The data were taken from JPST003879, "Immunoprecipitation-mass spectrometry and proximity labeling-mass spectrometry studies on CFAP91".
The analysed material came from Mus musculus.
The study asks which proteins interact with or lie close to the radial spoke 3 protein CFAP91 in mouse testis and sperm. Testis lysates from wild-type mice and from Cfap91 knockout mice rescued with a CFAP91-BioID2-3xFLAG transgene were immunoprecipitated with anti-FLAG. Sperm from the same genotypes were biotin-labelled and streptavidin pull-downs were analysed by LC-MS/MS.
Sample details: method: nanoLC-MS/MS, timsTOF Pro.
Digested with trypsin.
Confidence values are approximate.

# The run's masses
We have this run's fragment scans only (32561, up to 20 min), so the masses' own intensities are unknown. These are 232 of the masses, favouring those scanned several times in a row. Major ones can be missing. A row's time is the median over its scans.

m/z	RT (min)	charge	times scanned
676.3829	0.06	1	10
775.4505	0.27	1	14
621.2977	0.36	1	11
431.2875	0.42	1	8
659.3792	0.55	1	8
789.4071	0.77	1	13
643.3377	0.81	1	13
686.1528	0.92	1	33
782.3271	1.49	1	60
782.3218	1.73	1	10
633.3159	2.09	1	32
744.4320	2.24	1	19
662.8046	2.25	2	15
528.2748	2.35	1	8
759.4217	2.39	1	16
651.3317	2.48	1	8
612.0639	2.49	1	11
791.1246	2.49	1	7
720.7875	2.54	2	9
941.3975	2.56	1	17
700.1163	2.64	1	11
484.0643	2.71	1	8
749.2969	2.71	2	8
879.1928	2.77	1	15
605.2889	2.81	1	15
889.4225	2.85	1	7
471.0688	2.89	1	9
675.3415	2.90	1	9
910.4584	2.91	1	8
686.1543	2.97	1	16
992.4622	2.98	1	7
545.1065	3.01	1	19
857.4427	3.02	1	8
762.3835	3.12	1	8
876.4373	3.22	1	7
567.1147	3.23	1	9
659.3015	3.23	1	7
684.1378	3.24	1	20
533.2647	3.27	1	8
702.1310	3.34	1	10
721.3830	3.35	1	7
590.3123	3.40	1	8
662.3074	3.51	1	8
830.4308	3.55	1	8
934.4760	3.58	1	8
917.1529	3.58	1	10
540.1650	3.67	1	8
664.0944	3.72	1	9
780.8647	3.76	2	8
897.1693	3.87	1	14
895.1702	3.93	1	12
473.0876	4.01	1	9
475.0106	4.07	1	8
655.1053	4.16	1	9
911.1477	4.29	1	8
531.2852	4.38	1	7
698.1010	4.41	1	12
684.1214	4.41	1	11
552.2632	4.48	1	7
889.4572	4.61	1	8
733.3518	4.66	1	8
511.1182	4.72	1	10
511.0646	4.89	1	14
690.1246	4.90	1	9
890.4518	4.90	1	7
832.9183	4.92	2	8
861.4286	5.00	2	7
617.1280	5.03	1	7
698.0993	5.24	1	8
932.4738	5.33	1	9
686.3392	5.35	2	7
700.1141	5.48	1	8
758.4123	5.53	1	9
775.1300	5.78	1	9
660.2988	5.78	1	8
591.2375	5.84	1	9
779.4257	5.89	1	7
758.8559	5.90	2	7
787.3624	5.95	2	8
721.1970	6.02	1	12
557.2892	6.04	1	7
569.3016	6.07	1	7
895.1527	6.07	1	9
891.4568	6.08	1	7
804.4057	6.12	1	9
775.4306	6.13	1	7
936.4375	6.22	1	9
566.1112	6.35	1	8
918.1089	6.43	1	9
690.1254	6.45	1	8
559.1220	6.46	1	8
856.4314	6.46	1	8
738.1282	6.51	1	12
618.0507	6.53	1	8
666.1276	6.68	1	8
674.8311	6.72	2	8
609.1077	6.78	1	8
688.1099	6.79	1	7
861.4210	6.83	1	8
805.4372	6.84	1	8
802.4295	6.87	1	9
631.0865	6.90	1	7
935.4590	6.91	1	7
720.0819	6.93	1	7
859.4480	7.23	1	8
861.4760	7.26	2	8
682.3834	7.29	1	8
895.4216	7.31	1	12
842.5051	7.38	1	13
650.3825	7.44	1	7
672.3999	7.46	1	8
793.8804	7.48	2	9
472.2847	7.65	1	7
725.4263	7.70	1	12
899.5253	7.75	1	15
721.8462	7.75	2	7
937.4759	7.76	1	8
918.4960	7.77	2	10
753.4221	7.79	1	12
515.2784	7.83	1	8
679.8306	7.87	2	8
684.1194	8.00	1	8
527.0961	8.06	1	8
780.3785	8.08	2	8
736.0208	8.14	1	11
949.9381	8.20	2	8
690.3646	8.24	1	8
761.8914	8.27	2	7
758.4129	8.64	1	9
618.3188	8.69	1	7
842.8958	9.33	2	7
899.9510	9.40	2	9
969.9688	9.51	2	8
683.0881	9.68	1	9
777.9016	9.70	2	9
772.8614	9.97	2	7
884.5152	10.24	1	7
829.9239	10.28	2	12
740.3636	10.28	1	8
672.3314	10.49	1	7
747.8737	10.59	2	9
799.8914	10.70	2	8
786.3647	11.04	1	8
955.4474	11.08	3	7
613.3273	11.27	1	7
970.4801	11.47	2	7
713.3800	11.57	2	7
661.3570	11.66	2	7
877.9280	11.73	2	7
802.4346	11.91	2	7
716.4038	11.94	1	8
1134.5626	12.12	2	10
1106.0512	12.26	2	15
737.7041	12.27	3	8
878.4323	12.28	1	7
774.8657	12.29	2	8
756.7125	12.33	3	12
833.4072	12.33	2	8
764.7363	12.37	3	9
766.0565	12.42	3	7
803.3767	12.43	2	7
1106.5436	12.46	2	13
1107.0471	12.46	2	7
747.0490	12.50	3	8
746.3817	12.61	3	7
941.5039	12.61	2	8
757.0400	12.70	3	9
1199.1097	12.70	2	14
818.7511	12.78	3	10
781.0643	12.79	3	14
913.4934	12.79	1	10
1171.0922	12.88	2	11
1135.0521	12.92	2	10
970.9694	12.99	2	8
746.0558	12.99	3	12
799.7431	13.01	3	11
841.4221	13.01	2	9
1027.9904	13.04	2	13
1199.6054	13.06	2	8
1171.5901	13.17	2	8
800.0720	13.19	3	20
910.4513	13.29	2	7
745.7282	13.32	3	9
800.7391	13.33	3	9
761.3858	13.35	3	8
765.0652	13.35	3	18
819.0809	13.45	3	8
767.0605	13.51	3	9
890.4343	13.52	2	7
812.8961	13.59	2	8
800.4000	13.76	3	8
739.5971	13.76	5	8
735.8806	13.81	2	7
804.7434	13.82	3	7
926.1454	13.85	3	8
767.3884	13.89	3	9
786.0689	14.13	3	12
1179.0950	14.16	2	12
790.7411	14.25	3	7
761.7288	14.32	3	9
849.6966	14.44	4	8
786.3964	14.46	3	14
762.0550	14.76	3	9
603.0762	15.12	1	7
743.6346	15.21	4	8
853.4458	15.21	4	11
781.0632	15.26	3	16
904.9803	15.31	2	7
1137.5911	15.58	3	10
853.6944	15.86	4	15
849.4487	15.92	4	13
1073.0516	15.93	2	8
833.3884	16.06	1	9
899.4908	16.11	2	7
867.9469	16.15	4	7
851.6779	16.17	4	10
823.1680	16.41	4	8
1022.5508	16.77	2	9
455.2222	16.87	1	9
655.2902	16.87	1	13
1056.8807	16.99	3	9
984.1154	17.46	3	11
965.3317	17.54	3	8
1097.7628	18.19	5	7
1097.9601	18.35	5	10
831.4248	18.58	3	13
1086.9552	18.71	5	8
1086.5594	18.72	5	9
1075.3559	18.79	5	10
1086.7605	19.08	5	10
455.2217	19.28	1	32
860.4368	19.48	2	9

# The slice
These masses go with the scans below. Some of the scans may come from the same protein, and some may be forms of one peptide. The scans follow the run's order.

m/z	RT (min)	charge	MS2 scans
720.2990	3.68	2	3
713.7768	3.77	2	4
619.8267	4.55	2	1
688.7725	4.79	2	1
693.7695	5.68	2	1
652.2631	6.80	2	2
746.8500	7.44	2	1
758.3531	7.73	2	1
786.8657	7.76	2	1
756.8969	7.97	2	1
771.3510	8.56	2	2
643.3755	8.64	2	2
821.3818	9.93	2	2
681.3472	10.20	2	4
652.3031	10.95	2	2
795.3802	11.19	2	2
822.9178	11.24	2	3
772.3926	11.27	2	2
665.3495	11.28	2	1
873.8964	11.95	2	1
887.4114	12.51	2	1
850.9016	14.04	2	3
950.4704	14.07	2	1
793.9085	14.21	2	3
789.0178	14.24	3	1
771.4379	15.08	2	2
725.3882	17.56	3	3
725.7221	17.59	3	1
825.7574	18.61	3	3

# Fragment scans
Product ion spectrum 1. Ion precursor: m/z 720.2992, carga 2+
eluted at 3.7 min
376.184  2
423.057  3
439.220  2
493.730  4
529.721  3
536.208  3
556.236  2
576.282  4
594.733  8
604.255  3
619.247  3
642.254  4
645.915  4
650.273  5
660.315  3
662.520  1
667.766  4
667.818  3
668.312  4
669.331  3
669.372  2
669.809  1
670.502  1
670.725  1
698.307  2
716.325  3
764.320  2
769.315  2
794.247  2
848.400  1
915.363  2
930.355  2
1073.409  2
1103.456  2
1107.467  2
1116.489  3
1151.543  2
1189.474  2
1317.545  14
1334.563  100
Assignment: unassigned

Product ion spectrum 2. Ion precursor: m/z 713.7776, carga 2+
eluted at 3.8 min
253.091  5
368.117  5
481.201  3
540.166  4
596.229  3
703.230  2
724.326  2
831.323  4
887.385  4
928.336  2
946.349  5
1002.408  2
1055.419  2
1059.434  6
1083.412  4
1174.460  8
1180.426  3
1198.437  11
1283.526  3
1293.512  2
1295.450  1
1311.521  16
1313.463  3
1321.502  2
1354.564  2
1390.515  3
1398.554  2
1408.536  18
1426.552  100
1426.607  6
Assignment: unidentified

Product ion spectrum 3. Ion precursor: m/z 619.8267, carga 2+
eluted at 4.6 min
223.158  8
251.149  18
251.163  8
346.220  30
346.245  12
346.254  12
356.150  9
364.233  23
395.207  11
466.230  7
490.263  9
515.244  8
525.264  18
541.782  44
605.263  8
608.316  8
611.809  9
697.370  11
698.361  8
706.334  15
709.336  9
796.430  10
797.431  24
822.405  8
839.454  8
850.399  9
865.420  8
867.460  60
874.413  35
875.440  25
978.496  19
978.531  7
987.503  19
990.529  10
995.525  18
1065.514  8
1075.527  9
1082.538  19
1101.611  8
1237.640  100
Assignment: GVSQAVEH[+57.0215]INK (weak, 55%); else GVSQAVE[+57.0215]HINK (very weak, 20%); else other (very weak, 25%)
From: Alpha-enolase (Eno1, P17182), if the peptide is right
Annotation (best match):
223.158  8 (?)
251.149  18 (?)
251.163  8 (?)
346.220  30 (?)
346.245  12 (?)
346.254  12 (?)
356.150  9 (?)
364.233  23 (?)
395.207  11 (?)
466.230  7 (?)
490.263  9 (?)
515.244  8 (?)
525.264  18 (b6-NH3)
541.782  44 (y9++)
605.263  8 (?)
608.316  8 (?)
611.809  9 (?)
697.370  11 (y5)
698.361  8 (?)
706.334  15 (?)
709.336  9 (?)
796.430  10 (y6)
797.431  24 (?)
822.405  8 (?)
839.454  8 (?)
850.399  9 (?)
865.420  8 (b8)
867.460  60 (y7)
874.413  35 (?)
875.440  25 (?)
978.496  19 (b9)
978.531  7 (?)
987.503  19 (?)
990.529  10 (?)
995.525  18 (y8)
1065.514  8 (y9-NH3)
1075.527  9 (b10-NH3)
1082.538  19 (y9)
1101.611  8 (?)
1237.640  100 (?)

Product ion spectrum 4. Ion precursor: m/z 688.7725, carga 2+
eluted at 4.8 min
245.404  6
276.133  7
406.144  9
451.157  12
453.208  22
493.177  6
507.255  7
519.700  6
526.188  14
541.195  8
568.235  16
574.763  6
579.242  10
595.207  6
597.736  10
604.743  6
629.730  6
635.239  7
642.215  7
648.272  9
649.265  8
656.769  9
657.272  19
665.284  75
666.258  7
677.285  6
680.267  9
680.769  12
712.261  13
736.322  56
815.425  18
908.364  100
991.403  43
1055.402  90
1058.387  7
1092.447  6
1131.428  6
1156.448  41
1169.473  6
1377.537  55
Assignment: [+57.0215]-YTM[+15.9949]GDAPDYDR (strong, 85%); else other (very weak, 15%)
From: Glutathione S-transferase Mu 2 (Gstm2, P15626) (or a close relative)
Annotation:
245.404  6 (?)
276.133  7 (?)
406.144  9 (?)
451.157  12 (b3-H2O)
453.208  22 (y3)
493.177  6 (?)
507.255  7 (?)
519.700  6 (y9-NH3++)
526.188  14 (b4)
541.195  8 (?)
568.235  16 (y4)
574.763  6 (?)
579.242  10 (?)
595.207  6 (?)
597.736  10 (?)
604.743  6 (?)
629.730  6 (?)
635.239  7 (?)
642.215  7 (?)
648.272  9 (y5-NH3)
649.265  8 (?)
656.769  9 (p-CH4SO++)
657.272  19 (?)
665.284  75 (y5)
666.258  7 (?)
677.285  6 (?)
680.267  9 (p-NH3++)
680.769  12 (p-NH3++ iso1)
712.261  13 (b6)
736.322  56 (y6)
815.425  18 (?)
908.364  100 (y8)
991.403  43 (y9-CH4SO)
1055.402  90 (y9)
1058.387  7 (?)
1092.447  6 (y10-CH4SO)
1131.428  6 (?)
1156.448  41 (y10)
1169.473  6 (?)
1377.537  55 (?)

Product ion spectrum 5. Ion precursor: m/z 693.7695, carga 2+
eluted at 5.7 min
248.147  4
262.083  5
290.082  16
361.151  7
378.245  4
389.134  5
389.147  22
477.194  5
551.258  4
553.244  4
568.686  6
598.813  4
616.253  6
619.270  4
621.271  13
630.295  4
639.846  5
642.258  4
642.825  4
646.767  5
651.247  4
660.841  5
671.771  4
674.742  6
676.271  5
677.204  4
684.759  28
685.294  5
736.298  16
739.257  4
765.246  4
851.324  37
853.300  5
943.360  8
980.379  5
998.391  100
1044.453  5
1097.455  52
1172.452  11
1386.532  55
Assignment: C[+57.0215]EVFDDEEESK (very strong, 99%)
From: Cilia- and flagella-associated protein 36 (Cfap36, Q8C6E0)
Annotation:
248.147  4 (?)
262.083  5 (a2)
290.082  16 (b2)
361.151  7 (a3)
378.245  4 (?)
389.134  5 (?)
389.147  22 (b3)
477.194  5 (internal VFDD)
551.258  4 (?)
553.244  4 (?)
568.686  6 (?)
598.813  4 (?)
616.253  6 (?)
619.270  4 (?)
621.271  13 (y5)
630.295  4 (?)
639.846  5 (?)
642.258  4 (?)
642.825  4 (?)
646.767  5 (?)
651.247  4 (b5)
660.841  5 (?)
671.771  4 (?)
674.742  6 (?)
676.271  5 (?)
677.204  4 (?)
684.759  28 (p-H2O++)
685.294  5 (?)
736.298  16 (y6)
739.257  4 (?)
765.246  4 (?)
851.324  37 (y7)
853.300  5 (?)
943.360  8 (?)
980.379  5 (y8-H2O)
998.391  100 (y8)
1044.453  5 (?)
1097.455  52 (y9)
1172.452  11 (?)
1386.532  55 (p)

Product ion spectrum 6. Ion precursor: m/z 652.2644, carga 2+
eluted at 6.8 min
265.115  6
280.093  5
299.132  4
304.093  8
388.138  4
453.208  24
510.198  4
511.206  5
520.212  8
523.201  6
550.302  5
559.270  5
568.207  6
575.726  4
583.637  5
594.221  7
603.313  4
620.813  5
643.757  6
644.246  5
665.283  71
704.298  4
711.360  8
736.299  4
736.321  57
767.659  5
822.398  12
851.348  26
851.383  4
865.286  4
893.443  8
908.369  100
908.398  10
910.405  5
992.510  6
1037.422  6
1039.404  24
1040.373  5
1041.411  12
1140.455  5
Against scan 4, the neutral mass is about 73.02 Da lighter. Recurring here: that scan's y3, y5, y6 and y8.
Assignment: YTMGDAPDYDR (very strong, 99%)
From: Glutathione S-transferase Mu 2 (Gstm2, P15626) (or a close relative)
Annotation:
265.115  6 (b2)
280.093  5 (?)
299.132  4 (?)
304.093  8 (internal MGD)
388.138  4 (?)
453.208  24 (y3)
510.198  4 (?)
511.206  5 (y9-H2O++)
520.212  8 (y9++)
523.201  6 (?)
550.302  5 (?)
559.270  5 (?)
568.207  6 (b5)
575.726  4 (?)
583.637  5 (?)
594.221  7 (?)
603.313  4 (?)
620.813  5 (?)
643.757  6 (p-NH3++)
644.246  5 (?)
665.283  71 (y5)
704.298  4 (?)
711.360  8 (?)
736.299  4 (b7)
736.321  57 (y6)
767.659  5 (?)
822.398  12 (?)
851.348  26 (y7)
851.383  4 (?)
865.286  4 (?)
893.443  8 (?)
908.369  100 (y8)
908.398  10 (?)
910.405  5 (?)
992.510  6 (?)
1037.422  6 (?)
1039.404  24 (y9)
1040.373  5 (?)
1041.411  12 (?)
1140.455  5 (y10)

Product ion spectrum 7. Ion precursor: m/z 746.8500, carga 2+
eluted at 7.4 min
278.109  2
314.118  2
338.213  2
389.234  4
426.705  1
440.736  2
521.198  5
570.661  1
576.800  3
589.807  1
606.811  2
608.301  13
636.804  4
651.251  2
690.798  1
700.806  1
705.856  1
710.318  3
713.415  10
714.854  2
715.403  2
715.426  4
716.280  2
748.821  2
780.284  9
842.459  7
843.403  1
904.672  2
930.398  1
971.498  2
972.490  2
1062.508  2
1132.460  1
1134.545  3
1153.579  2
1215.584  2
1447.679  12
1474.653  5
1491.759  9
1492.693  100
Assignment: [+57.0215]-YGPM[+15.9949]EEPQVIEK (strong, 85%); else other (very weak, 15%)
From: Phospholipid hydroperoxide glutathione peroxidase GPX4 (Gpx4, O70325)
Annotation:
278.109  2 (b2)
314.118  2 (?)
338.213  2 (?)
389.234  4 (y3)
426.705  1 (?)
440.736  2 (?)
521.198  5 (?)
570.661  1 (?)
576.800  3 (?)
589.807  1 (?)
606.811  2 (?)
608.301  13 (y10++)
636.804  4 (y11++)
651.251  2 (b5)
690.798  1 (?)
700.806  1 (?)
705.856  1 (?)
710.318  3 (?)
713.415  10 (y6)
714.854  2 (p-CH4SO++)
715.403  2 (?)
715.426  4 (?)
716.280  2 (b6-CH4SO)
748.821  2 (?)
780.284  9 (b6)
842.459  7 (y7)
843.403  1 (?)
904.672  2 (?)
930.398  1 (?)
971.498  2 (y8)
972.490  2 (?)
1062.508  2 (?)
1132.460  1 (?)
1134.545  3 (?)
1153.579  2 (?)
1215.584  2 (y10)
1447.679  12 (?)
1474.653  5 (?)
1491.759  9 (?)
1492.693  100 (p)

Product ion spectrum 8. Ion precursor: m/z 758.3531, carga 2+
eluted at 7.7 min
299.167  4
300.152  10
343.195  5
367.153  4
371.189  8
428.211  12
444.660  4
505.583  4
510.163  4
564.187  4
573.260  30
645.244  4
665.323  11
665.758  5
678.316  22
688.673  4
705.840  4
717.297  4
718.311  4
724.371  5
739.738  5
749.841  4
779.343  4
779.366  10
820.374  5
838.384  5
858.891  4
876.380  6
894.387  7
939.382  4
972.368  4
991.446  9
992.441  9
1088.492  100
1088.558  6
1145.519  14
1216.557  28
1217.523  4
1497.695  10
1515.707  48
Assignment: GEIAGPPDTPYEGGR (very strong, 99%)
From: Ubiquitin-conjugating enzyme E2 K (Ube2k, P61087)
Annotation:
299.167  4 (?)
300.152  10 (b3)
343.195  5 (a4)
367.153  4 (?)
371.189  8 (b4)
428.211  12 (b5)
444.660  4 (?)
505.583  4 (?)
510.163  4 (?)
564.187  4 (?)
573.260  30 (y11++)
645.244  4 (?)
665.323  11 (y13++)
665.758  5 (?)
678.316  22 (y6)
688.673  4 (?)
705.840  4 (?)
717.297  4 (?)
718.311  4 (?)
724.371  5 (?)
739.738  5 (?)
749.841  4 (p-NH3++)
779.343  4 (?)
779.366  10 (y7)
820.374  5 (b9-H2O)
838.384  5 (b9)
858.891  4 (?)
876.380  6 (y8-H2O)
894.387  7 (y8)
939.382  4 (?)
972.368  4 (?)
991.446  9 (y9)
992.441  9 (y9 iso1)
1088.492  100 (y10)
1088.558  6 (?)
1145.519  14 (y11)
1216.557  28 (y12)
1217.523  4 (?)
1497.695  10 (?)
1515.707  48 (?)

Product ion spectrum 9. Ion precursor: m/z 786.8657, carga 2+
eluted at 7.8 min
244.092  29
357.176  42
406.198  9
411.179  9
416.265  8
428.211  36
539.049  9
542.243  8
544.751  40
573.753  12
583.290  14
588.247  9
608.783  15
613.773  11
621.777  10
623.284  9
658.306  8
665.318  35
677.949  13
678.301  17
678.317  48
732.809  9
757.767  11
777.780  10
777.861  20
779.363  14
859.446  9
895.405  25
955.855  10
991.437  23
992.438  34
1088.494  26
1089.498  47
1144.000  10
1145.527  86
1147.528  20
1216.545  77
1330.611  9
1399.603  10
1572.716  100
Relative to scan 8, this peptide measures about 57.03 Da heavier. The peaks in common include scan 8's y6, y7, y9, y10, y11, y12 and y13++. Shifted by that mass: scan 8's b3 to 357.176, b4 to 428.211, b9 to 895.405.
Assignment: [+57.0215]-GEIAGPPDTPYEGGR (moderate, 70%); else other (very weak, 30%)
From: Ubiquitin-conjugating enzyme E2 K (Ube2k, P61087), if the peptide is right
Annotation:
244.092  29 (b2)
357.176  42 (b3)
406.198  9 (?)
411.179  9 (?)
416.265  8 (?)
428.211  36 (b4)
539.049  9 (?)
542.243  8 (?)
544.751  40 (y10++)
573.753  12 (?)
583.290  14 (?)
588.247  9 (?)
608.783  15 (y12++)
613.773  11 (?)
621.777  10 (?)
623.284  9 (?)
658.306  8 (?)
665.318  35 (y13++)
677.949  13 (?)
678.301  17 (?)
678.317  48 (y6)
732.809  9 (?)
757.767  11 (?)
777.780  10 (?)
777.861  20 (p-H2O++)
779.363  14 (y7)
859.446  9 (?)
895.405  25 (b9)
955.855  10 (?)
991.437  23 (y9)
992.438  34 (?)
1088.494  26 (y10)
1089.498  47 (?)
1144.000  10 (?)
1145.527  86 (y11)
1147.528  20 (?)
1216.545  77 (y12)
1330.611  9 (?)
1399.603  10 (?)
1572.716  100 (p)

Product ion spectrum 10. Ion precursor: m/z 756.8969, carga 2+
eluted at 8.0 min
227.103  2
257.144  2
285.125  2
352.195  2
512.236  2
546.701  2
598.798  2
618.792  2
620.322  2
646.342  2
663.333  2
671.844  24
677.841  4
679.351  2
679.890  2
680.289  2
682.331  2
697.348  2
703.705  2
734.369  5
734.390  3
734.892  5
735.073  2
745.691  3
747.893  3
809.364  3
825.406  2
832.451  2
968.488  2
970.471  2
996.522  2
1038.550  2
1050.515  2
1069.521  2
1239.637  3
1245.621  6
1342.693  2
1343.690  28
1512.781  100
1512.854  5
Assignment: unknown

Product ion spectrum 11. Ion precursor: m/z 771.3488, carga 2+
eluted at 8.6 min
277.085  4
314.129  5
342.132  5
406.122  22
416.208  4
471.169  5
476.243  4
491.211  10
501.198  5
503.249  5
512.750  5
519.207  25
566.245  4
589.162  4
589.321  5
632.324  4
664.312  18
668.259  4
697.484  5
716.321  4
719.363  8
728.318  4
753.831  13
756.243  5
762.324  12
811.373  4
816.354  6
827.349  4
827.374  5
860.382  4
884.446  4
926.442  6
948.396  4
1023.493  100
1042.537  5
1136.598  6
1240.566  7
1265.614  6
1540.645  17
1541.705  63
Assignment: M[+15.9949]EELPVYTSEAEK (very strong, 99%)
From: Cilia- and flagella-associated protein 36 (Cfap36, Q8C6E0)
Annotation:
277.085  4 (b2)
314.129  5 (?)
342.132  5 (?)
406.122  22 (b3)
416.208  4 (?)
471.169  5 (?)
476.243  4 (y4)
491.211  10 (a4)
501.198  5 (b4-H2O)
503.249  5 (y9-H2O++)
512.750  5 (?)
519.207  25 (b4)
566.245  4 (?)
589.162  4 (?)
589.321  5 (?)
632.324  4 (?)
664.312  18 (y6)
668.259  4 (?)
697.484  5 (?)
716.321  4 (?)
719.363  8 (?)
728.318  4 (?)
753.831  13 (?)
756.243  5 (?)
762.324  12 (?)
811.373  4 (?)
816.354  6 (?)
827.349  4 (?)
827.374  5 (y7)
860.382  4 (b7-H2O)
884.446  4 (?)
926.442  6 (y8)
948.396  4 (?)
1023.493  100 (y9)
1042.537  5 (?)
1136.598  6 (y10)
1240.566  7 (?)
1265.614  6 (y11)
1540.645  17 (?)
1541.705  63 (p)

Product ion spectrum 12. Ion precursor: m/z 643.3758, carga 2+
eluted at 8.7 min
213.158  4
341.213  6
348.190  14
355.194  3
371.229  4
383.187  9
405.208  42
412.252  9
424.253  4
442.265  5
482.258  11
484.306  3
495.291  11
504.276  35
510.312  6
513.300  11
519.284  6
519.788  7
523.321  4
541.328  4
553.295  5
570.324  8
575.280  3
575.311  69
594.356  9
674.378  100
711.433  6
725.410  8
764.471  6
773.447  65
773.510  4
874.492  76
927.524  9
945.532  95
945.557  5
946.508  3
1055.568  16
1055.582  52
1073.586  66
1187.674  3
Assignment: VLQATVVAVGSGGK (very strong, 99%)
From: 10 kDa heat shock protein, mitochondrial (Hspe1, Q64433)
Annotation:
213.158  4 (b2)
341.213  6 (b3)
348.190  14 (y4)
355.194  3 (?)
371.229  4 (internal ATVV)
383.187  9 (?)
405.208  42 (y5)
412.252  9 (b4)
424.253  4 (?)
442.265  5 (?)
482.258  11 (?)
484.306  3 (?)
495.291  11 (b5-H2O)
504.276  35 (y6)
510.312  6 (?)
513.300  11 (b5)
519.284  6 (?)
519.788  7 (?)
523.321  4 (?)
541.328  4 (?)
553.295  5 (?)
570.324  8 (?)
575.280  3 (?)
575.311  69 (y7)
594.356  9 (b6-H2O)
674.378  100 (y8)
711.433  6 (b7)
725.410  8 (?)
764.471  6 (b8-H2O)
773.447  65 (y9)
773.510  4 (?)
874.492  76 (y10)
927.524  9 (y11-H2O)
945.532  95 (y11)
945.557  5 (?)
946.508  3 (?)
1055.568  16 (?)
1055.582  52 (y12-H2O)
1073.586  66 (y12)
1187.674  3 (?)

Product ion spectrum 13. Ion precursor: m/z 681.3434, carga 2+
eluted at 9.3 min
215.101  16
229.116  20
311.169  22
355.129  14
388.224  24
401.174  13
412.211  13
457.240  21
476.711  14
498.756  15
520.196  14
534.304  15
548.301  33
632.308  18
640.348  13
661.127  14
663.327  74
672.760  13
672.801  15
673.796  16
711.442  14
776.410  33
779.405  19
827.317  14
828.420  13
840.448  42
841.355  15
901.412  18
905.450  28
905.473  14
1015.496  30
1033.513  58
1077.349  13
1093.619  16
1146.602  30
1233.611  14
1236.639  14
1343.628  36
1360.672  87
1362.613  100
Assignment: [+57.0215]-ASLQELDLSSNK (moderate, 80%); else other (very weak, 20%)
From: Ribonuclease inhibitor (Rnh1, Q91VI7), if the peptide is right
Annotation:
215.101  16 (?)
229.116  20 (?)
311.169  22 (b3-H2O)
355.129  14 (?)
388.224  24 (?)
401.174  13 (?)
412.211  13 (?)
457.240  21 (b4)
476.711  14 (?)
498.756  15 (?)
520.196  14 (?)
534.304  15 (?)
548.301  33 (y5)
632.308  18 (?)
640.348  13 (?)
661.127  14 (?)
663.327  74 (y6)
672.760  13 (?)
672.801  15 (?)
673.796  16 (?)
711.442  14 (?)
776.410  33 (y7)
779.405  19 (?)
827.317  14 (?)
828.420  13 (?)
840.448  42 (?)
841.355  15 (?)
901.412  18 (?)
905.450  28 (y8)
905.473  14 (?)
1015.496  30 (y9-H2O)
1033.513  58 (y9)
1077.349  13 (?)
1093.619  16 (?)
1146.602  30 (y10)
1233.611  14 (y11)
1236.639  14 (?)
1343.628  36 (?)
1360.672  87 (?)
1362.613  100 (?)

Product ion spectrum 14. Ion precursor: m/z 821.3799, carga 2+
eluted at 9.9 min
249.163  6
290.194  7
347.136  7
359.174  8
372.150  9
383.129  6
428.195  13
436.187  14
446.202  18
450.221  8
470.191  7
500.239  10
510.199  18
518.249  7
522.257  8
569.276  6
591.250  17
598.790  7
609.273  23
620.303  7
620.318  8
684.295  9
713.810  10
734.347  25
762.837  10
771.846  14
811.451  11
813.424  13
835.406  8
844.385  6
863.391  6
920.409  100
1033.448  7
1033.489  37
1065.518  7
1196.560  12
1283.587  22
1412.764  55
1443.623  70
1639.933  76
Assignment: VVC[+57.0215]SYLGENALC[+57.0215]EK (very strong, 99%)
From: Succinyl-CoA:3-ketoacid coenzyme A transferase 2A, mitochondrial (Oxct2a, Q9JJN4) (or a close relative)
Annotation:
249.163  6 (?)
290.194  7 (?)
347.136  7 (internal VC[+57.0215]S)
359.174  8 (b3)
372.150  9 (internal GENA)
383.129  6 (?)
428.195  13 (b4-H2O)
436.187  14 (y3)
446.202  18 (b4)
450.221  8 (?)
470.191  7 (?)
500.239  10 (?)
510.199  18 (internal VC[+57.0215]SY)
518.249  7 (?)
522.257  8 (?)
569.276  6 (?)
591.250  17 (b5-H2O)
598.790  7 (y10++)
609.273  23 (b5)
620.303  7 (y5)
620.318  8 (?)
684.295  9 (?)
713.810  10 (y12-NH3++)
734.347  25 (y6)
762.837  10 (y13-H2O++)
771.846  14 (y13++)
811.451  11 (?)
813.424  13 (?)
835.406  8 (?)
844.385  6 (?)
863.391  6 (y7)
920.409  100 (y8)
1033.448  7 (?)
1033.489  37 (y9)
1065.518  7 (?)
1196.560  12 (y10)
1283.587  22 (y11)
1412.764  55 (?)
1443.623  70 (y12)
1639.933  76 (?)

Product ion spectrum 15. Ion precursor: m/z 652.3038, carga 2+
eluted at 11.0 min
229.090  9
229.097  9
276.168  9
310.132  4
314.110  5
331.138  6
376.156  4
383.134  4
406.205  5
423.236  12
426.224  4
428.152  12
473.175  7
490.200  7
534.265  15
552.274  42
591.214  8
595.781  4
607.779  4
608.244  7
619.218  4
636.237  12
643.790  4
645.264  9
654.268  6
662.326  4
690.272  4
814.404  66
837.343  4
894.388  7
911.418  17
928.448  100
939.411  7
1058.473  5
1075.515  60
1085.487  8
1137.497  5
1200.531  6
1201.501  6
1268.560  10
Assignment: [+57.0215]-GNFNYVEFTR (moderate, 70%); else other (very weak, 30%)
From: Myosin regulatory light polypeptide 9 (Myl9, Q9CQ19), if the peptide is right
Annotation:
229.090  9 (b2)
229.097  9 (?)
276.168  9 (y2)
310.132  4 (?)
314.110  5 (?)
331.138  6 (?)
376.156  4 (b3)
383.134  4 (?)
406.205  5 (y3-NH3)
423.236  12 (y3)
426.224  4 (?)
428.152  12 (?)
473.175  7 (b4-NH3)
490.200  7 (b4)
534.265  15 (y4-H2O)
552.274  42 (y4)
591.214  8 (?)
595.781  4 (?)
607.779  4 (?)
608.244  7 (?)
619.218  4 (?)
636.237  12 (b5-NH3)
643.790  4 (p-NH3++)
645.264  9 (?)
654.268  6 (?)
662.326  4 (?)
690.272  4 (?)
814.404  66 (y6)
837.343  4 (?)
894.388  7 (?)
911.418  17 (y7-NH3)
928.448  100 (y7)
939.411  7 (?)
1058.473  5 (y8-NH3)
1075.515  60 (y8)
1085.487  8 (?)
1137.497  5 (?)
1200.531  6 (?)
1201.501  6 (?)
1268.560  10 (?)

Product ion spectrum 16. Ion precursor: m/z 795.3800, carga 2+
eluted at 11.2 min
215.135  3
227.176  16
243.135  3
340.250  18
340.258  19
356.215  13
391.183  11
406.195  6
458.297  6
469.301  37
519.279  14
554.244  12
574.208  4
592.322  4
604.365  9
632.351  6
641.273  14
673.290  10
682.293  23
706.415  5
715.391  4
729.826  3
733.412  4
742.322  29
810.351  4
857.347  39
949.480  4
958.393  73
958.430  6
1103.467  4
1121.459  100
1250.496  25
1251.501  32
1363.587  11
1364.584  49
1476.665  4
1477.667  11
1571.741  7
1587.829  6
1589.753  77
Assignment: LLLEYTDTSYEDK (very strong, 99%)
From: Glutathione S-transferase Mu 2 (Gstm2, P15626)
Annotation:
215.135  3 (?)
227.176  16 (b2)
243.135  3 (internal LE)
340.250  18 (?)
340.258  19 (b3)
356.215  13 (internal LLE)
391.183  11 (y3)
406.195  6 (internal LEY)
458.297  6 (?)
469.301  37 (b4)
519.279  14 (internal LLEY)
554.244  12 (y4)
574.208  4 (?)
592.322  4 (?)
604.365  9 (?)
632.351  6 (?)
641.273  14 (y5)
673.290  10 (y11-H2O++)
682.293  23 (y11++)
706.415  5 (?)
715.391  4 (b6-H2O)
729.826  3 (y12-H2O++)
733.412  4 (b6)
742.322  29 (y6)
810.351  4 (?)
857.347  39 (y7)
949.480  4 (b8)
958.393  73 (y8)
958.430  6 (?)
1103.467  4 (?)
1121.459  100 (y9)
1250.496  25 (y10)
1251.501  32 (y10 iso1)
1363.587  11 (y11)
1364.584  49 (?)
1476.665  4 (y12)
1477.667  11 (?)
1571.741  7 (?)
1587.829  6 (?)
1589.753  77 (p)

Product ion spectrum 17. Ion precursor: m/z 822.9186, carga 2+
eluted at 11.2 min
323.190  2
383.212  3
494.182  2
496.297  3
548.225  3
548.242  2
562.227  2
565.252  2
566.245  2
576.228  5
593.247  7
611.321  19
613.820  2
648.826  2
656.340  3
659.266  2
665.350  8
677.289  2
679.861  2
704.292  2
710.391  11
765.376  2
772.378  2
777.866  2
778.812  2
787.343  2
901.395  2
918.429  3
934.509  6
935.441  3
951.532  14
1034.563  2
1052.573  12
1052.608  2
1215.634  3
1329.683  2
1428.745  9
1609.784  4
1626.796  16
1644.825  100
Assignment: TDVNYTQLVDLHAR (very strong, 99%)
From: Phospholipid hydroperoxide glutathione peroxidase GPX4 (Gpx4, O70325)
Annotation:
323.190  2 (?)
383.212  3 (y3)
494.182  2 (?)
496.297  3 (y4)
548.225  3 (?)
548.242  2 (?)
562.227  2 (?)
565.252  2 (?)
566.245  2 (?)
576.228  5 (b5-NH3)
593.247  7 (b5)
611.321  19 (y5)
613.820  2 (?)
648.826  2 (?)
656.340  3 (y11-H2O++)
659.266  2 (?)
665.350  8 (y11++)
677.289  2 (?)
679.861  2 (?)
704.292  2 (?)
710.391  11 (y6)
765.376  2 (?)
772.378  2 (?)
777.866  2 (?)
778.812  2 (?)
787.343  2 (?)
901.395  2 (?)
918.429  3 (?)
934.509  6 (y8-NH3)
935.441  3 (b8)
951.532  14 (y8)
1034.563  2 (y9-H2O)
1052.573  12 (y9)
1052.608  2 (?)
1215.634  3 (y10)
1329.683  2 (y11)
1428.745  9 (y12)
1609.784  4 (?)
1626.796  16 (?)
1644.825  100 (p)

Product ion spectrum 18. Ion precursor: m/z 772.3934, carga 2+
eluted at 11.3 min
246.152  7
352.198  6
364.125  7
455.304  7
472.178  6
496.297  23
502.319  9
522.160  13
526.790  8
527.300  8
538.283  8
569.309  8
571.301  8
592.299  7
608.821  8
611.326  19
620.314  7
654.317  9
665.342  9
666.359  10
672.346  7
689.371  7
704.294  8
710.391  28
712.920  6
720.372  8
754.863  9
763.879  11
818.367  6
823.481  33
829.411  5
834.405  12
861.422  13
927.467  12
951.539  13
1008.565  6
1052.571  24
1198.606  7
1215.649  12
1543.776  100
Against scan 17, this peptide measures about 101.05 Da lighter. Shared peaks include scan 17's y4, y5, y6, y8, y9, y10 and y11++. Shifted by that mass: that scan's b8 to 834.405 (b7 here).
Assignment: DVNYTQLVDLHAR (very strong, 99%)
From: Phospholipid hydroperoxide glutathione peroxidase GPX4 (Gpx4, O70325)
Annotation:
246.152  7 (y2)
352.198  6 (?)
364.125  7 (?)
455.304  7 (?)
472.178  6 (?)
496.297  23 (y4)
502.319  9 (?)
522.160  13 (?)
526.790  8 (y9++)
527.300  8 (?)
538.283  8 (?)
569.309  8 (?)
571.301  8 (?)
592.299  7 (?)
608.821  8 (?)
611.326  19 (y5)
620.314  7 (?)
654.317  9 (?)
665.342  9 (y11++)
666.359  10 (?)
672.346  7 (?)
689.371  7 (?)
704.294  8 (b6-NH3)
710.391  28 (y6)
712.920  6 (?)
720.372  8 (?)
754.863  9 (?)
763.879  11 (p-NH3++)
818.367  6 (?)
823.481  33 (y7)
829.411  5 (?)
834.405  12 (b7)
861.422  13 (?)
927.467  12 (?)
951.539  13 (y8)
1008.565  6 (?)
1052.571  24 (y9)
1198.606  7 (y10-NH3)
1215.649  12 (y10)
1543.776  100 (p)

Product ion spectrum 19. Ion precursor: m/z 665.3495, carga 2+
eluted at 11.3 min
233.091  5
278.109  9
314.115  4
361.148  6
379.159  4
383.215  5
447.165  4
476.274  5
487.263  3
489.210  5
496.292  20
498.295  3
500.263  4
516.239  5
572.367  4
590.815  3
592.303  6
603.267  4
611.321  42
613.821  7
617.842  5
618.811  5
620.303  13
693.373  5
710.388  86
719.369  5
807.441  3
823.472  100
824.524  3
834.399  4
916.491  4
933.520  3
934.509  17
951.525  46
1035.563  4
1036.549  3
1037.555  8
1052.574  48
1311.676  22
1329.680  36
Compared with scan 18, this peptide measures about 214.09 Da lighter. The peaks in common include scan 18's y4, y5, y6, y7, y8 and y9. Shifted by that mass: scan 18's b7 to 620.303 (b5 here).
Assignment: NYTQLVDLHAR (very strong, 99%)
From: Phospholipid hydroperoxide glutathione peroxidase GPX4 (Gpx4, O70325)
Annotation:
233.091  5 (?)
278.109  9 (b2)
314.115  4 (?)
361.148  6 (b3-H2O)
379.159  4 (b3)
383.215  5 (y3)
447.165  4 (?)
476.274  5 (y8++)
487.263  3 (?)
489.210  5 (b4-H2O)
496.292  20 (y4)
498.295  3 (?)
500.263  4 (?)
516.239  5 (?)
572.367  4 (?)
590.815  3 (?)
592.303  6 (a5)
603.267  4 (b5-NH3)
611.321  42 (y5)
613.821  7 (?)
617.842  5 (?)
618.811  5 (?)
620.303  13 (b5)
693.373  5 (y6-NH3)
710.388  86 (y6)
719.369  5 (b6)
807.441  3 (?)
823.472  100 (y7)
824.524  3 (?)
834.399  4 (b7)
916.491  4 (?)
933.520  3 (y8-H2O)
934.509  17 (y8-NH3)
951.525  46 (y8)
1035.563  4 (y9-NH3)
1036.549  3 (?)
1037.555  8 (?)
1052.574  48 (y9)
1311.676  22 (?)
1329.680  36 (p)

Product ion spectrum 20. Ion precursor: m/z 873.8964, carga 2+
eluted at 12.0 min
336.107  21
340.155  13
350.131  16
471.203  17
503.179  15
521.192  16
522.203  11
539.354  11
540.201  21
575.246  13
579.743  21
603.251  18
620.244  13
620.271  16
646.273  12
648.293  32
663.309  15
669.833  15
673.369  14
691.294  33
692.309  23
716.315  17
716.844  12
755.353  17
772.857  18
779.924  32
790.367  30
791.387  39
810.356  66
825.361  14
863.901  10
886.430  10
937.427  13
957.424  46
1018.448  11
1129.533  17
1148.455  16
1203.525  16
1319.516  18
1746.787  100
Assignment: [+57.0215]-YDGQVAVFGSDFQEK (very weak, 35%); else other (moderate, 65%)
From: Ubiquitin-like modifier-activating enzyme 1 (Uba1, Q02053), if the peptide is right
Annotation:
336.107  21 (?)
340.155  13 (?)
350.131  16 (internal SDF)
471.203  17 (?)
503.179  15 (b4-H2O)
521.192  16 (b4)
522.203  11 (?)
539.354  11 (?)
540.201  21 (?)
575.246  13 (?)
579.743  21 (?)
603.251  18 (b5-NH3)
620.244  13 (?)
620.271  16 (b5)
646.273  12 (?)
648.293  32 (y5-H2O)
663.309  15 (?)
669.833  15 (?)
673.369  14 (?)
691.294  33 (b6)
692.309  23 (?)
716.315  17 (?)
716.844  12 (?)
755.353  17 (y14-NH3++)
772.857  18 (?)
779.924  32 (?)
790.367  30 (b7)
791.387  39 (?)
810.356  66 (y7)
825.361  14 (?)
863.901  10 (?)
886.430  10 (?)
937.427  13 (b8)
957.424  46 (y8)
1018.448  11 (?)
1129.533  17 (?)
1148.455  16 (?)
1203.525  16 (?)
1319.516  18 (?)
1746.787  100 (p)

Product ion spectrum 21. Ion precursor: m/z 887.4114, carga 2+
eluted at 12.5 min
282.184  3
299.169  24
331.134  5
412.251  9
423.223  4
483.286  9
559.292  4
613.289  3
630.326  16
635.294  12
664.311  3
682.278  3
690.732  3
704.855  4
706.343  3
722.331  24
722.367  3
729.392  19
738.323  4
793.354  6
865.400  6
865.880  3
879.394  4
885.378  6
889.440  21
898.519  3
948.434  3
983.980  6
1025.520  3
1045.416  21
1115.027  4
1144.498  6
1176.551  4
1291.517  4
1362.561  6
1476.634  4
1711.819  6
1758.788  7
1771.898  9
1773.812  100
Assignment: [+57.0215]-IQLAM[+15.9949]VC[+57.0215]YSPDFEK (moderate, 70%); else other (very weak, 30%)
From: Glutathione S-transferase Mu 2 (Gstm2, P15626), if the peptide is right
Annotation:
282.184  3 (?)
299.169  24 (b2)
331.134  5 (?)
412.251  9 (b3)
423.223  4 (y3)
483.286  9 (b4)
559.292  4 (?)
613.289  3 (b5-NH3)
630.326  16 (b5)
635.294  12 (y5)
664.311  3 (?)
682.278  3 (?)
690.732  3 (?)
704.855  4 (?)
706.343  3 (?)
722.331  24 (y6)
722.367  3 (?)
729.392  19 (b6)
738.323  4 (y12++)
793.354  6 (y13-H2O++)
865.400  6 (?)
865.880  3 (?)
879.394  4 (?)
885.378  6 (y7)
889.440  21 (b7)
898.519  3 (?)
948.434  3 (?)
983.980  6 (?)
1025.520  3 (?)
1045.416  21 (y8)
1115.027  4 (?)
1144.498  6 (y9)
1176.551  4 (?)
1291.517  4 (y10)
1362.561  6 (y11)
1476.634  4 (?)
1711.819  6 (?)
1758.788  7 (?)
1771.898  9 (?)
1773.812  100 (p)

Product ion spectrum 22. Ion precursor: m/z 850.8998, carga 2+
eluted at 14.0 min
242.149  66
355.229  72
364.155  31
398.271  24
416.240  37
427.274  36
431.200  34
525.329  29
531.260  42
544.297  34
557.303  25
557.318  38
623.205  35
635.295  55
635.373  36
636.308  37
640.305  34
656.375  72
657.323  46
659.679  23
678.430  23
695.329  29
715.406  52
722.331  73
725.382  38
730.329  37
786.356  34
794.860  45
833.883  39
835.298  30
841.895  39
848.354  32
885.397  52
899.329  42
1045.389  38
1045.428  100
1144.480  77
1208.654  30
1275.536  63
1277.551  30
Assignment: IQLAMVC[+57.0215]YSPDFEK (very strong, 99%)
From: Glutathione S-transferase Mu 2 (Gstm2, P15626)
Annotation:
242.149  66 (b2)
355.229  72 (b3)
364.155  31 (?)
398.271  24 (?)
416.240  37 (?)
427.274  36 (?)
431.200  34 (?)
525.329  29 (?)
531.260  42 (?)
544.297  34 (?)
557.303  25 (?)
557.318  38 (b5)
623.205  35 (?)
635.295  55 (y5)
635.373  36 (?)
636.308  37 (?)
640.305  34 (?)
656.375  72 (b6)
657.323  46 (?)
659.679  23 (?)
678.430  23 (?)
695.329  29 (?)
715.406  52 (?)
722.331  73 (y6)
725.382  38 (?)
730.329  37 (y12++)
786.356  34 (?)
794.860  45 (?)
833.883  39 (?)
835.298  30 (?)
841.895  39 (p-H2O++)
848.354  32 (?)
885.397  52 (y7)
899.329  42 (?)
1045.389  38 (?)
1045.428  100 (y8)
1144.480  77 (y9)
1208.654  30 (?)
1275.536  63 (y10)
1277.551  30 (?)

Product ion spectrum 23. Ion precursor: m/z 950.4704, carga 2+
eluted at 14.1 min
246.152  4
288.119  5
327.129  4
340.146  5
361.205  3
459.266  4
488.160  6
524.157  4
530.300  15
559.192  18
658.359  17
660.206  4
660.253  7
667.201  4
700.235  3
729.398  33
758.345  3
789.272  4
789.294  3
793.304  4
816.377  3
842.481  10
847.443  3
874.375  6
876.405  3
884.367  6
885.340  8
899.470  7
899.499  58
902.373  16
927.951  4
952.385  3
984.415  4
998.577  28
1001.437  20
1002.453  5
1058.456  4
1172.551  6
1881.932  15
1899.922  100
Assignment: NEEDATELVGLAQAVNAR (very strong, 99%)
From: Ubiquitin-like modifier-activating enzyme 1 (Uba1, Q02053)
Annotation:
246.152  4 (y2)
288.119  5 (internal DAT)
327.129  4 (?)
340.146  5 (?)
361.205  3 (?)
459.266  4 (y4)
488.160  6 (b4)
524.157  4 (?)
530.300  15 (y5)
559.192  18 (b5)
658.359  17 (y6)
660.206  4 (?)
660.253  7 (b6)
667.201  4 (?)
700.235  3 (?)
729.398  33 (y7)
758.345  3 (?)
789.272  4 (?)
789.294  3 (b7)
793.304  4 (?)
816.377  3 (?)
842.481  10 (y8)
847.443  3 (?)
874.375  6 (a8)
876.405  3 (?)
884.367  6 (b8-H2O)
885.340  8 (b8-NH3)
899.470  7 (?)
899.499  58 (y9)
902.373  16 (b8)
927.951  4 (?)
952.385  3 (?)
984.415  4 (b9-NH3)
998.577  28 (y10)
1001.437  20 (b9)
1002.453  5 (?)
1058.456  4 (b10)
1172.551  6 (?)
1881.932  15 (?)
1899.922  100 (p)

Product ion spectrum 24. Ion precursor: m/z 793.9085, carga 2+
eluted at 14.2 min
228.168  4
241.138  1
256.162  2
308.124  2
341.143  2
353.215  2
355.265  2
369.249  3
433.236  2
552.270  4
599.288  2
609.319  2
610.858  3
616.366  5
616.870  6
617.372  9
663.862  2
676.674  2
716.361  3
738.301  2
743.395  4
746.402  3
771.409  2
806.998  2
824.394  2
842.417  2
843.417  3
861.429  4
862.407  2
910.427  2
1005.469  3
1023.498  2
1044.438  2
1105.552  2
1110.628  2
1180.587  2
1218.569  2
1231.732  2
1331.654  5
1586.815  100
Assignment: [+57.0215]-VVLDDKDYFLFR (very weak, 35%); else other (moderate, 65%)
From: 10 kDa heat shock protein, mitochondrial (Hspe1, Q64433), if the peptide is right
Annotation:
228.168  4 (a2)
241.138  1 (?)
256.162  2 (b2)
308.124  2 (?)
341.143  2 (?)
353.215  2 (?)
355.265  2 (?)
369.249  3 (b3)
433.236  2 (?)
552.270  4 (y8++)
599.288  2 (b5)
609.319  2 (?)
610.858  3 (?)
616.366  5 (?)
616.870  6 (?)
617.372  9 (?)
663.862  2 (?)
676.674  2 (?)
716.361  3 (?)
738.301  2 (?)
743.395  4 (?)
746.402  3 (?)
771.409  2 (?)
806.998  2 (?)
824.394  2 (b7-H2O)
842.417  2 (b7)
843.417  3 (y6-NH3)
861.429  4 (?)
862.407  2 (?)
910.427  2 (?)
1005.469  3 (b8)
1023.498  2 (?)
1044.438  2 (?)
1105.552  2 (?)
1110.628  2 (?)
1180.587  2 (?)
1218.569  2 (y9)
1231.732  2 (?)
1331.654  5 (y10)
1586.815  100 (p)

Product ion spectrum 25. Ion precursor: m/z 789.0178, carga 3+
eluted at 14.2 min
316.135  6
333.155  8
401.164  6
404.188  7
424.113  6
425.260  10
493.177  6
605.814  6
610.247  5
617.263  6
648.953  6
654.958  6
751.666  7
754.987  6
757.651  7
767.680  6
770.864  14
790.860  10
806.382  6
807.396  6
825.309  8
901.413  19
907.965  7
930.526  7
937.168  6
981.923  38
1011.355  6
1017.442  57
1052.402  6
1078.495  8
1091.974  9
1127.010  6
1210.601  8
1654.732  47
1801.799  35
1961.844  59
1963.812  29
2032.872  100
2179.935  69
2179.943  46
Assignment: NAFAC[+57.0215]FDEEASGFIHEDHLR (strong, 90%)
From: Myosin regulatory light polypeptide 9 (Myl9, Q9CQ19)
Annotation:
316.135  6 (b3-NH3)
333.155  8 (b3)
401.164  6 (?)
404.188  7 (b4)
424.113  6 (?)
425.260  10 (y3)
493.177  6 (?)
605.814  6 (y10++)
610.247  5 (?)
617.263  6 (?)
648.953  6 (?)
654.958  6 (?)
751.666  7 (?)
754.987  6 (?)
757.651  7 (?)
767.680  6 (?)
770.864  14 (?)
790.860  10 (?)
806.382  6 (y6)
807.396  6 (?)
825.309  8 (?)
901.413  19 (y15++)
907.965  7 (?)
930.526  7 (?)
937.168  6 (?)
981.923  38 (?)
1011.355  6 (?)
1017.442  57 (?)
1052.402  6 (?)
1078.495  8 (?)
1091.974  9 (?)
1127.010  6 (?)
1210.601  8 (y10)
1654.732  47 (y14)
1801.799  35 (y15)
1961.844  59 (y16)
1963.812  29 (?)
2032.872  100 (y17)
2179.935  69 (?)
2179.943  46 (y18)

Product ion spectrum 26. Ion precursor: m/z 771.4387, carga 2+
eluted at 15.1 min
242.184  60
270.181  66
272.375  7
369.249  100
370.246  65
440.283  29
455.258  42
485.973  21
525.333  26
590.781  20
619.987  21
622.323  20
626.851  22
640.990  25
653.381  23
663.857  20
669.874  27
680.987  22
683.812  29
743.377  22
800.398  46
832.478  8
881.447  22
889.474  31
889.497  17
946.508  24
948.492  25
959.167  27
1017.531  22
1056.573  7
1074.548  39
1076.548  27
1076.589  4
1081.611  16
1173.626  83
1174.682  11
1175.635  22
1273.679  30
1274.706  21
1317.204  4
Assignment: [+57.0215]-VLVVGAGGIGC[+57.0215]ELLK (weak, 40%); else other (weak, 60%)
From: SUMO-activating enzyme subunit 2 (Uba2, Q9Z1F9), if the peptide is right
Annotation:
242.184  60 (a2)
270.181  66 (b2)
272.375  7 (?)
369.249  100 (b3)
370.246  65 (?)
440.283  29 (?)
455.258  42 (?)
485.973  21 (?)
525.333  26 (b5)
590.781  20 (?)
619.987  21 (?)
622.323  20 (?)
626.851  22 (?)
640.990  25 (?)
653.381  23 (?)
663.857  20 (?)
669.874  27 (?)
680.987  22 (?)
683.812  29 (?)
743.377  22 (?)
800.398  46 (?)
832.478  8 (?)
881.447  22 (?)
889.474  31 (y8)
889.497  17 (?)
946.508  24 (y9)
948.492  25 (?)
959.167  27 (?)
1017.531  22 (y10)
1056.573  7 (?)
1074.548  39 (y11)
1076.548  27 (?)
1076.589  4 (?)
1081.611  16 (?)
1173.626  83 (y12)
1174.682  11 (?)
1175.635  22 (?)
1273.679  30 (?)
1274.706  21 (?)
1317.204  4 (?)

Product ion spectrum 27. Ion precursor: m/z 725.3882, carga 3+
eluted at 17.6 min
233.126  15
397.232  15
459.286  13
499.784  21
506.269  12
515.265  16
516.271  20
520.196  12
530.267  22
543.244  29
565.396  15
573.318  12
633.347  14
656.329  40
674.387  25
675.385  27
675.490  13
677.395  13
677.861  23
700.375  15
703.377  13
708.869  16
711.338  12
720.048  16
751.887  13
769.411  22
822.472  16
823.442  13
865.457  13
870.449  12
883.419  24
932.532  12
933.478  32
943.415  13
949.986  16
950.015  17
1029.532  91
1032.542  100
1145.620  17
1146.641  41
Assignment: FKLGLDFPNLPYLIDGSHK (strong, 90%)
From: Glutathione S-transferase Mu 2 (Gstm2, P15626) (or a close relative)
Annotation:
233.126  15 (?)
397.232  15 (?)
459.286  13 (?)
499.784  21 (?)
506.269  12 (y9-H2O++)
515.265  16 (y9++)
516.271  20 (?)
520.196  12 (?)
530.267  22 (?)
543.244  29 (y5)
565.396  15 (?)
573.318  12 (b10++)
633.347  14 (?)
656.329  40 (y6)
674.387  25 (b6)
675.385  27 (?)
675.490  13 (?)
677.395  13 (?)
677.861  23 (?)
700.375  15 (?)
703.377  13 (b12++)
708.869  16 (?)
711.338  12 (?)
720.048  16 (?)
751.887  13 (?)
769.411  22 (y7)
822.472  16 (?)
823.442  13 (?)
865.457  13 (b15-NH3++)
870.449  12 (?)
883.419  24 (?)
932.532  12 (?)
933.478  32 (?)
943.415  13 (?)
949.986  16 (?)
950.015  17 (y17++)
1029.532  91 (y9)
1032.542  100 (b9)
1145.620  17 (b10)
1146.641  41 (?)

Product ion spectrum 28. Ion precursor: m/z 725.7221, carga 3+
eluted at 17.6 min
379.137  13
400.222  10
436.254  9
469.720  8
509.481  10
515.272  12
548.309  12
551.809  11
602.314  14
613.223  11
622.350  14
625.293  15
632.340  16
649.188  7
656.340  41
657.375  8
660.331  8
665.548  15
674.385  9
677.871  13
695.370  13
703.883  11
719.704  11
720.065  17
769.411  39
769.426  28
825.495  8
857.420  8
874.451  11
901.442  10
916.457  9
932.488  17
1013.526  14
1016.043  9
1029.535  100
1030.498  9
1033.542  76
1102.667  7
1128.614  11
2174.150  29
Against scan 27, this peptide measures about 1.00 Da heavier. The peaks in common include that scan's b6, y6, y7, y9 and y9++. Shifted by that mass, divided by the ion's charge: that scan's b9 to 1033.542, b12++ to 703.883.
Assignment: FKLGLDFPN[+0.9840]LPYLIDGSHK (strong, 85%); else other (very weak, 15%)
From: Glutathione S-transferase Mu 2 (Gstm2, P15626) (or a close relative)
Annotation:
379.137  13 (?)
400.222  10 (?)
436.254  9 (?)
469.720  8 (?)
509.481  10 (?)
515.272  12 (y9++)
548.309  12 (?)
551.809  11 (?)
602.314  14 (?)
613.223  11 (?)
622.350  14 (b11++)
625.293  15 (?)
632.340  16 (?)
649.188  7 (?)
656.340  41 (y6)
657.375  8 (b6-NH3)
660.331  8 (?)
665.548  15 (?)
674.385  9 (b6)
677.871  13 (?)
695.370  13 (b12-NH3++)
703.883  11 (b12++)
719.704  11 (p-H2O+++)
720.065  17 (?)
769.411  39 (?)
769.426  28 (y7)
825.495  8 (?)
857.420  8 (?)
874.451  11 (?)
901.442  10 (?)
916.457  9 (?)
932.488  17 (y8)
1013.526  14 (?)
1016.043  9 (?)
1029.535  100 (y9)
1030.498  9 (?)
1033.542  76 (b9)
1102.667  7 (?)
1128.614  11 (b10-H2O)
2174.150  29 (?)

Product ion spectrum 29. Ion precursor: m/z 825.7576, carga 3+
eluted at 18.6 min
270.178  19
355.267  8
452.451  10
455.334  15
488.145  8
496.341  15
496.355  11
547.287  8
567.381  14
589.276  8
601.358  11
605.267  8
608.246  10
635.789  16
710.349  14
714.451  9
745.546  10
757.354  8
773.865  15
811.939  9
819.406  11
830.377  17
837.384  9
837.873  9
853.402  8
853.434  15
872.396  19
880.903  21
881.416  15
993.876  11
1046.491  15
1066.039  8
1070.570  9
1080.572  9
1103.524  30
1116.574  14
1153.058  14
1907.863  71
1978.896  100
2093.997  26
Assignment: GLVLIAFSQ[-17.0265]YLQQC[+57.0215]PFDEHVK (very weak, 10%); else GLVLIAFSQYLQ[-17.0265]QC[+57.0215]PFDEHVK (very weak, 10%); else GLVLIAFSQYLQQ[-17.0265]C[+57.0215]PFDEHVK (very weak, 10%); else other (moderate, 70%)
From: Albumin (ALB, P02769, Bos taurus), a common contaminant, if the peptide is right
Annotation (best match):
270.178  19 (b3)
355.267  8 (?)
452.451  10 (?)
455.334  15 (?)
488.145  8 (?)
496.341  15 (b5)
496.355  11 (?)
547.287  8 (?)
567.381  14 (b6)
589.276  8 (?)
601.358  11 (?)
605.267  8 (?)
608.246  10 (?)
635.789  16 (?)
710.349  14 (?)
714.451  9 (b7)
745.546  10 (?)
757.354  8 (?)
773.865  15 (?)
811.939  9 (?)
819.406  11 (?)
830.377  17 (?)
837.384  9 (?)
837.873  9 (y13++)
853.402  8 (?)
853.434  15 (?)
872.396  19 (?)
880.903  21 (?)
881.416  15 (?)
993.876  11 (?)
1046.491  15 (?)
1066.039  8 (?)
1070.570  9 (?)
1080.572  9 (?)
1103.524  30 (y18++)
1116.574  14 (?)
1153.058  14 (y19++)
1907.863  71 (?)
1978.896  100 (?)
2093.997  26 (?)

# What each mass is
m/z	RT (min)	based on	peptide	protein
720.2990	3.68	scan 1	unknown	-
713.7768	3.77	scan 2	unknown	-
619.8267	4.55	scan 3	GVSQAVEH[+57.0215]INK (uncertain)	Eno1, if the peptide is right
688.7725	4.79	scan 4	[+57.0215]-YTM[+15.9949]GDAPDYDR	Gstm2 (or a close relative)
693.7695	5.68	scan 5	C[+57.0215]EVFDDEEESK	Cfap36
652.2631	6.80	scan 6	YTMGDAPDYDR	Gstm2 (or a close relative)
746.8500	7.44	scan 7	[+57.0215]-YGPM[+15.9949]EEPQVIEK	Gpx4
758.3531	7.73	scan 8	GEIAGPPDTPYEGGR	Ube2k
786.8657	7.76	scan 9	[+57.0215]-GEIAGPPDTPYEGGR (uncertain)	Ube2k, if the peptide is right
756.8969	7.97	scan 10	unknown	-
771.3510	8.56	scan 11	M[+15.9949]EELPVYTSEAEK	Cfap36
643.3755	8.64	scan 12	VLQATVVAVGSGGK	Hspe1
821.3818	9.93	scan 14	VVC[+57.0215]SYLGENALC[+57.0215]EK	Oxct2a (or a close relative)
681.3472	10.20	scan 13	[+57.0215]-ASLQELDLSSNK (uncertain)	Rnh1, if the peptide is right
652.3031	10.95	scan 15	[+57.0215]-GNFNYVEFTR (uncertain)	Myl9, if the peptide is right
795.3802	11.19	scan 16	LLLEYTDTSYEDK	Gstm2
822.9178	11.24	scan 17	TDVNYTQLVDLHAR	Gpx4
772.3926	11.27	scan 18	DVNYTQLVDLHAR	Gpx4
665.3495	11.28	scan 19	NYTQLVDLHAR	Gpx4
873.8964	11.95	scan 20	[+57.0215]-YDGQVAVFGSDFQEK (only a guess)	Uba1, if the peptide is right
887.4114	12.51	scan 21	[+57.0215]-IQLAM[+15.9949]VC[+57.0215]YSPDFEK (uncertain)	Gstm2, if the peptide is right
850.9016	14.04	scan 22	IQLAMVC[+57.0215]YSPDFEK	Gstm2
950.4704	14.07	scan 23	NEEDATELVGLAQAVNAR	Uba1
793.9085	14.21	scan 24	[+57.0215]-VVLDDKDYFLFR (only a guess)	Hspe1, if the peptide is right
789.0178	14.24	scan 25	NAFAC[+57.0215]FDEEASGFIHEDHLR	Myl9
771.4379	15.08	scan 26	[+57.0215]-VLVVGAGGIGC[+57.0215]ELLK (only a guess)	Uba2, if the peptide is right
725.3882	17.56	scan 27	FKLGLDFPNLPYLIDGSHK	Gstm2 (or a close relative)
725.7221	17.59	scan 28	FKLGLDFPN[+0.9840]LPYLIDGSHK	Gstm2 (or a close relative)
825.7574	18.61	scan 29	GLVLIAFSQ[-17.0265]YLQQC[+57.0215]PFDEHVK (only a guess)	ALB of Bos taurus, a contaminant, if the peptide is right

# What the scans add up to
- Scans 4, 6, 16, 22, 27 and 28: 4 peptides of Glutathione S-transferase Mu 2 (Gstm2, P15626). These scans cover residues 19-31, 33-43, 51-69 and 109-122 of its 218 residues. 2 of the peptides could also come from a close relative. Scan 21 may belong here too.
- Scans 5 and 11: 2 peptides of Cilia- and flagella-associated protein 36 (Cfap36, Q8C6E0). These scans cover residues 37-47 and 185-197 of its 343 residues.
- Scans 7, 17, 18 and 19: 4 peptides of Phospholipid hydroperoxide glutathione peroxidase GPX4 (Gpx4, O70325). These scans cover residues 76-89 and 180-191 of its 197 residues.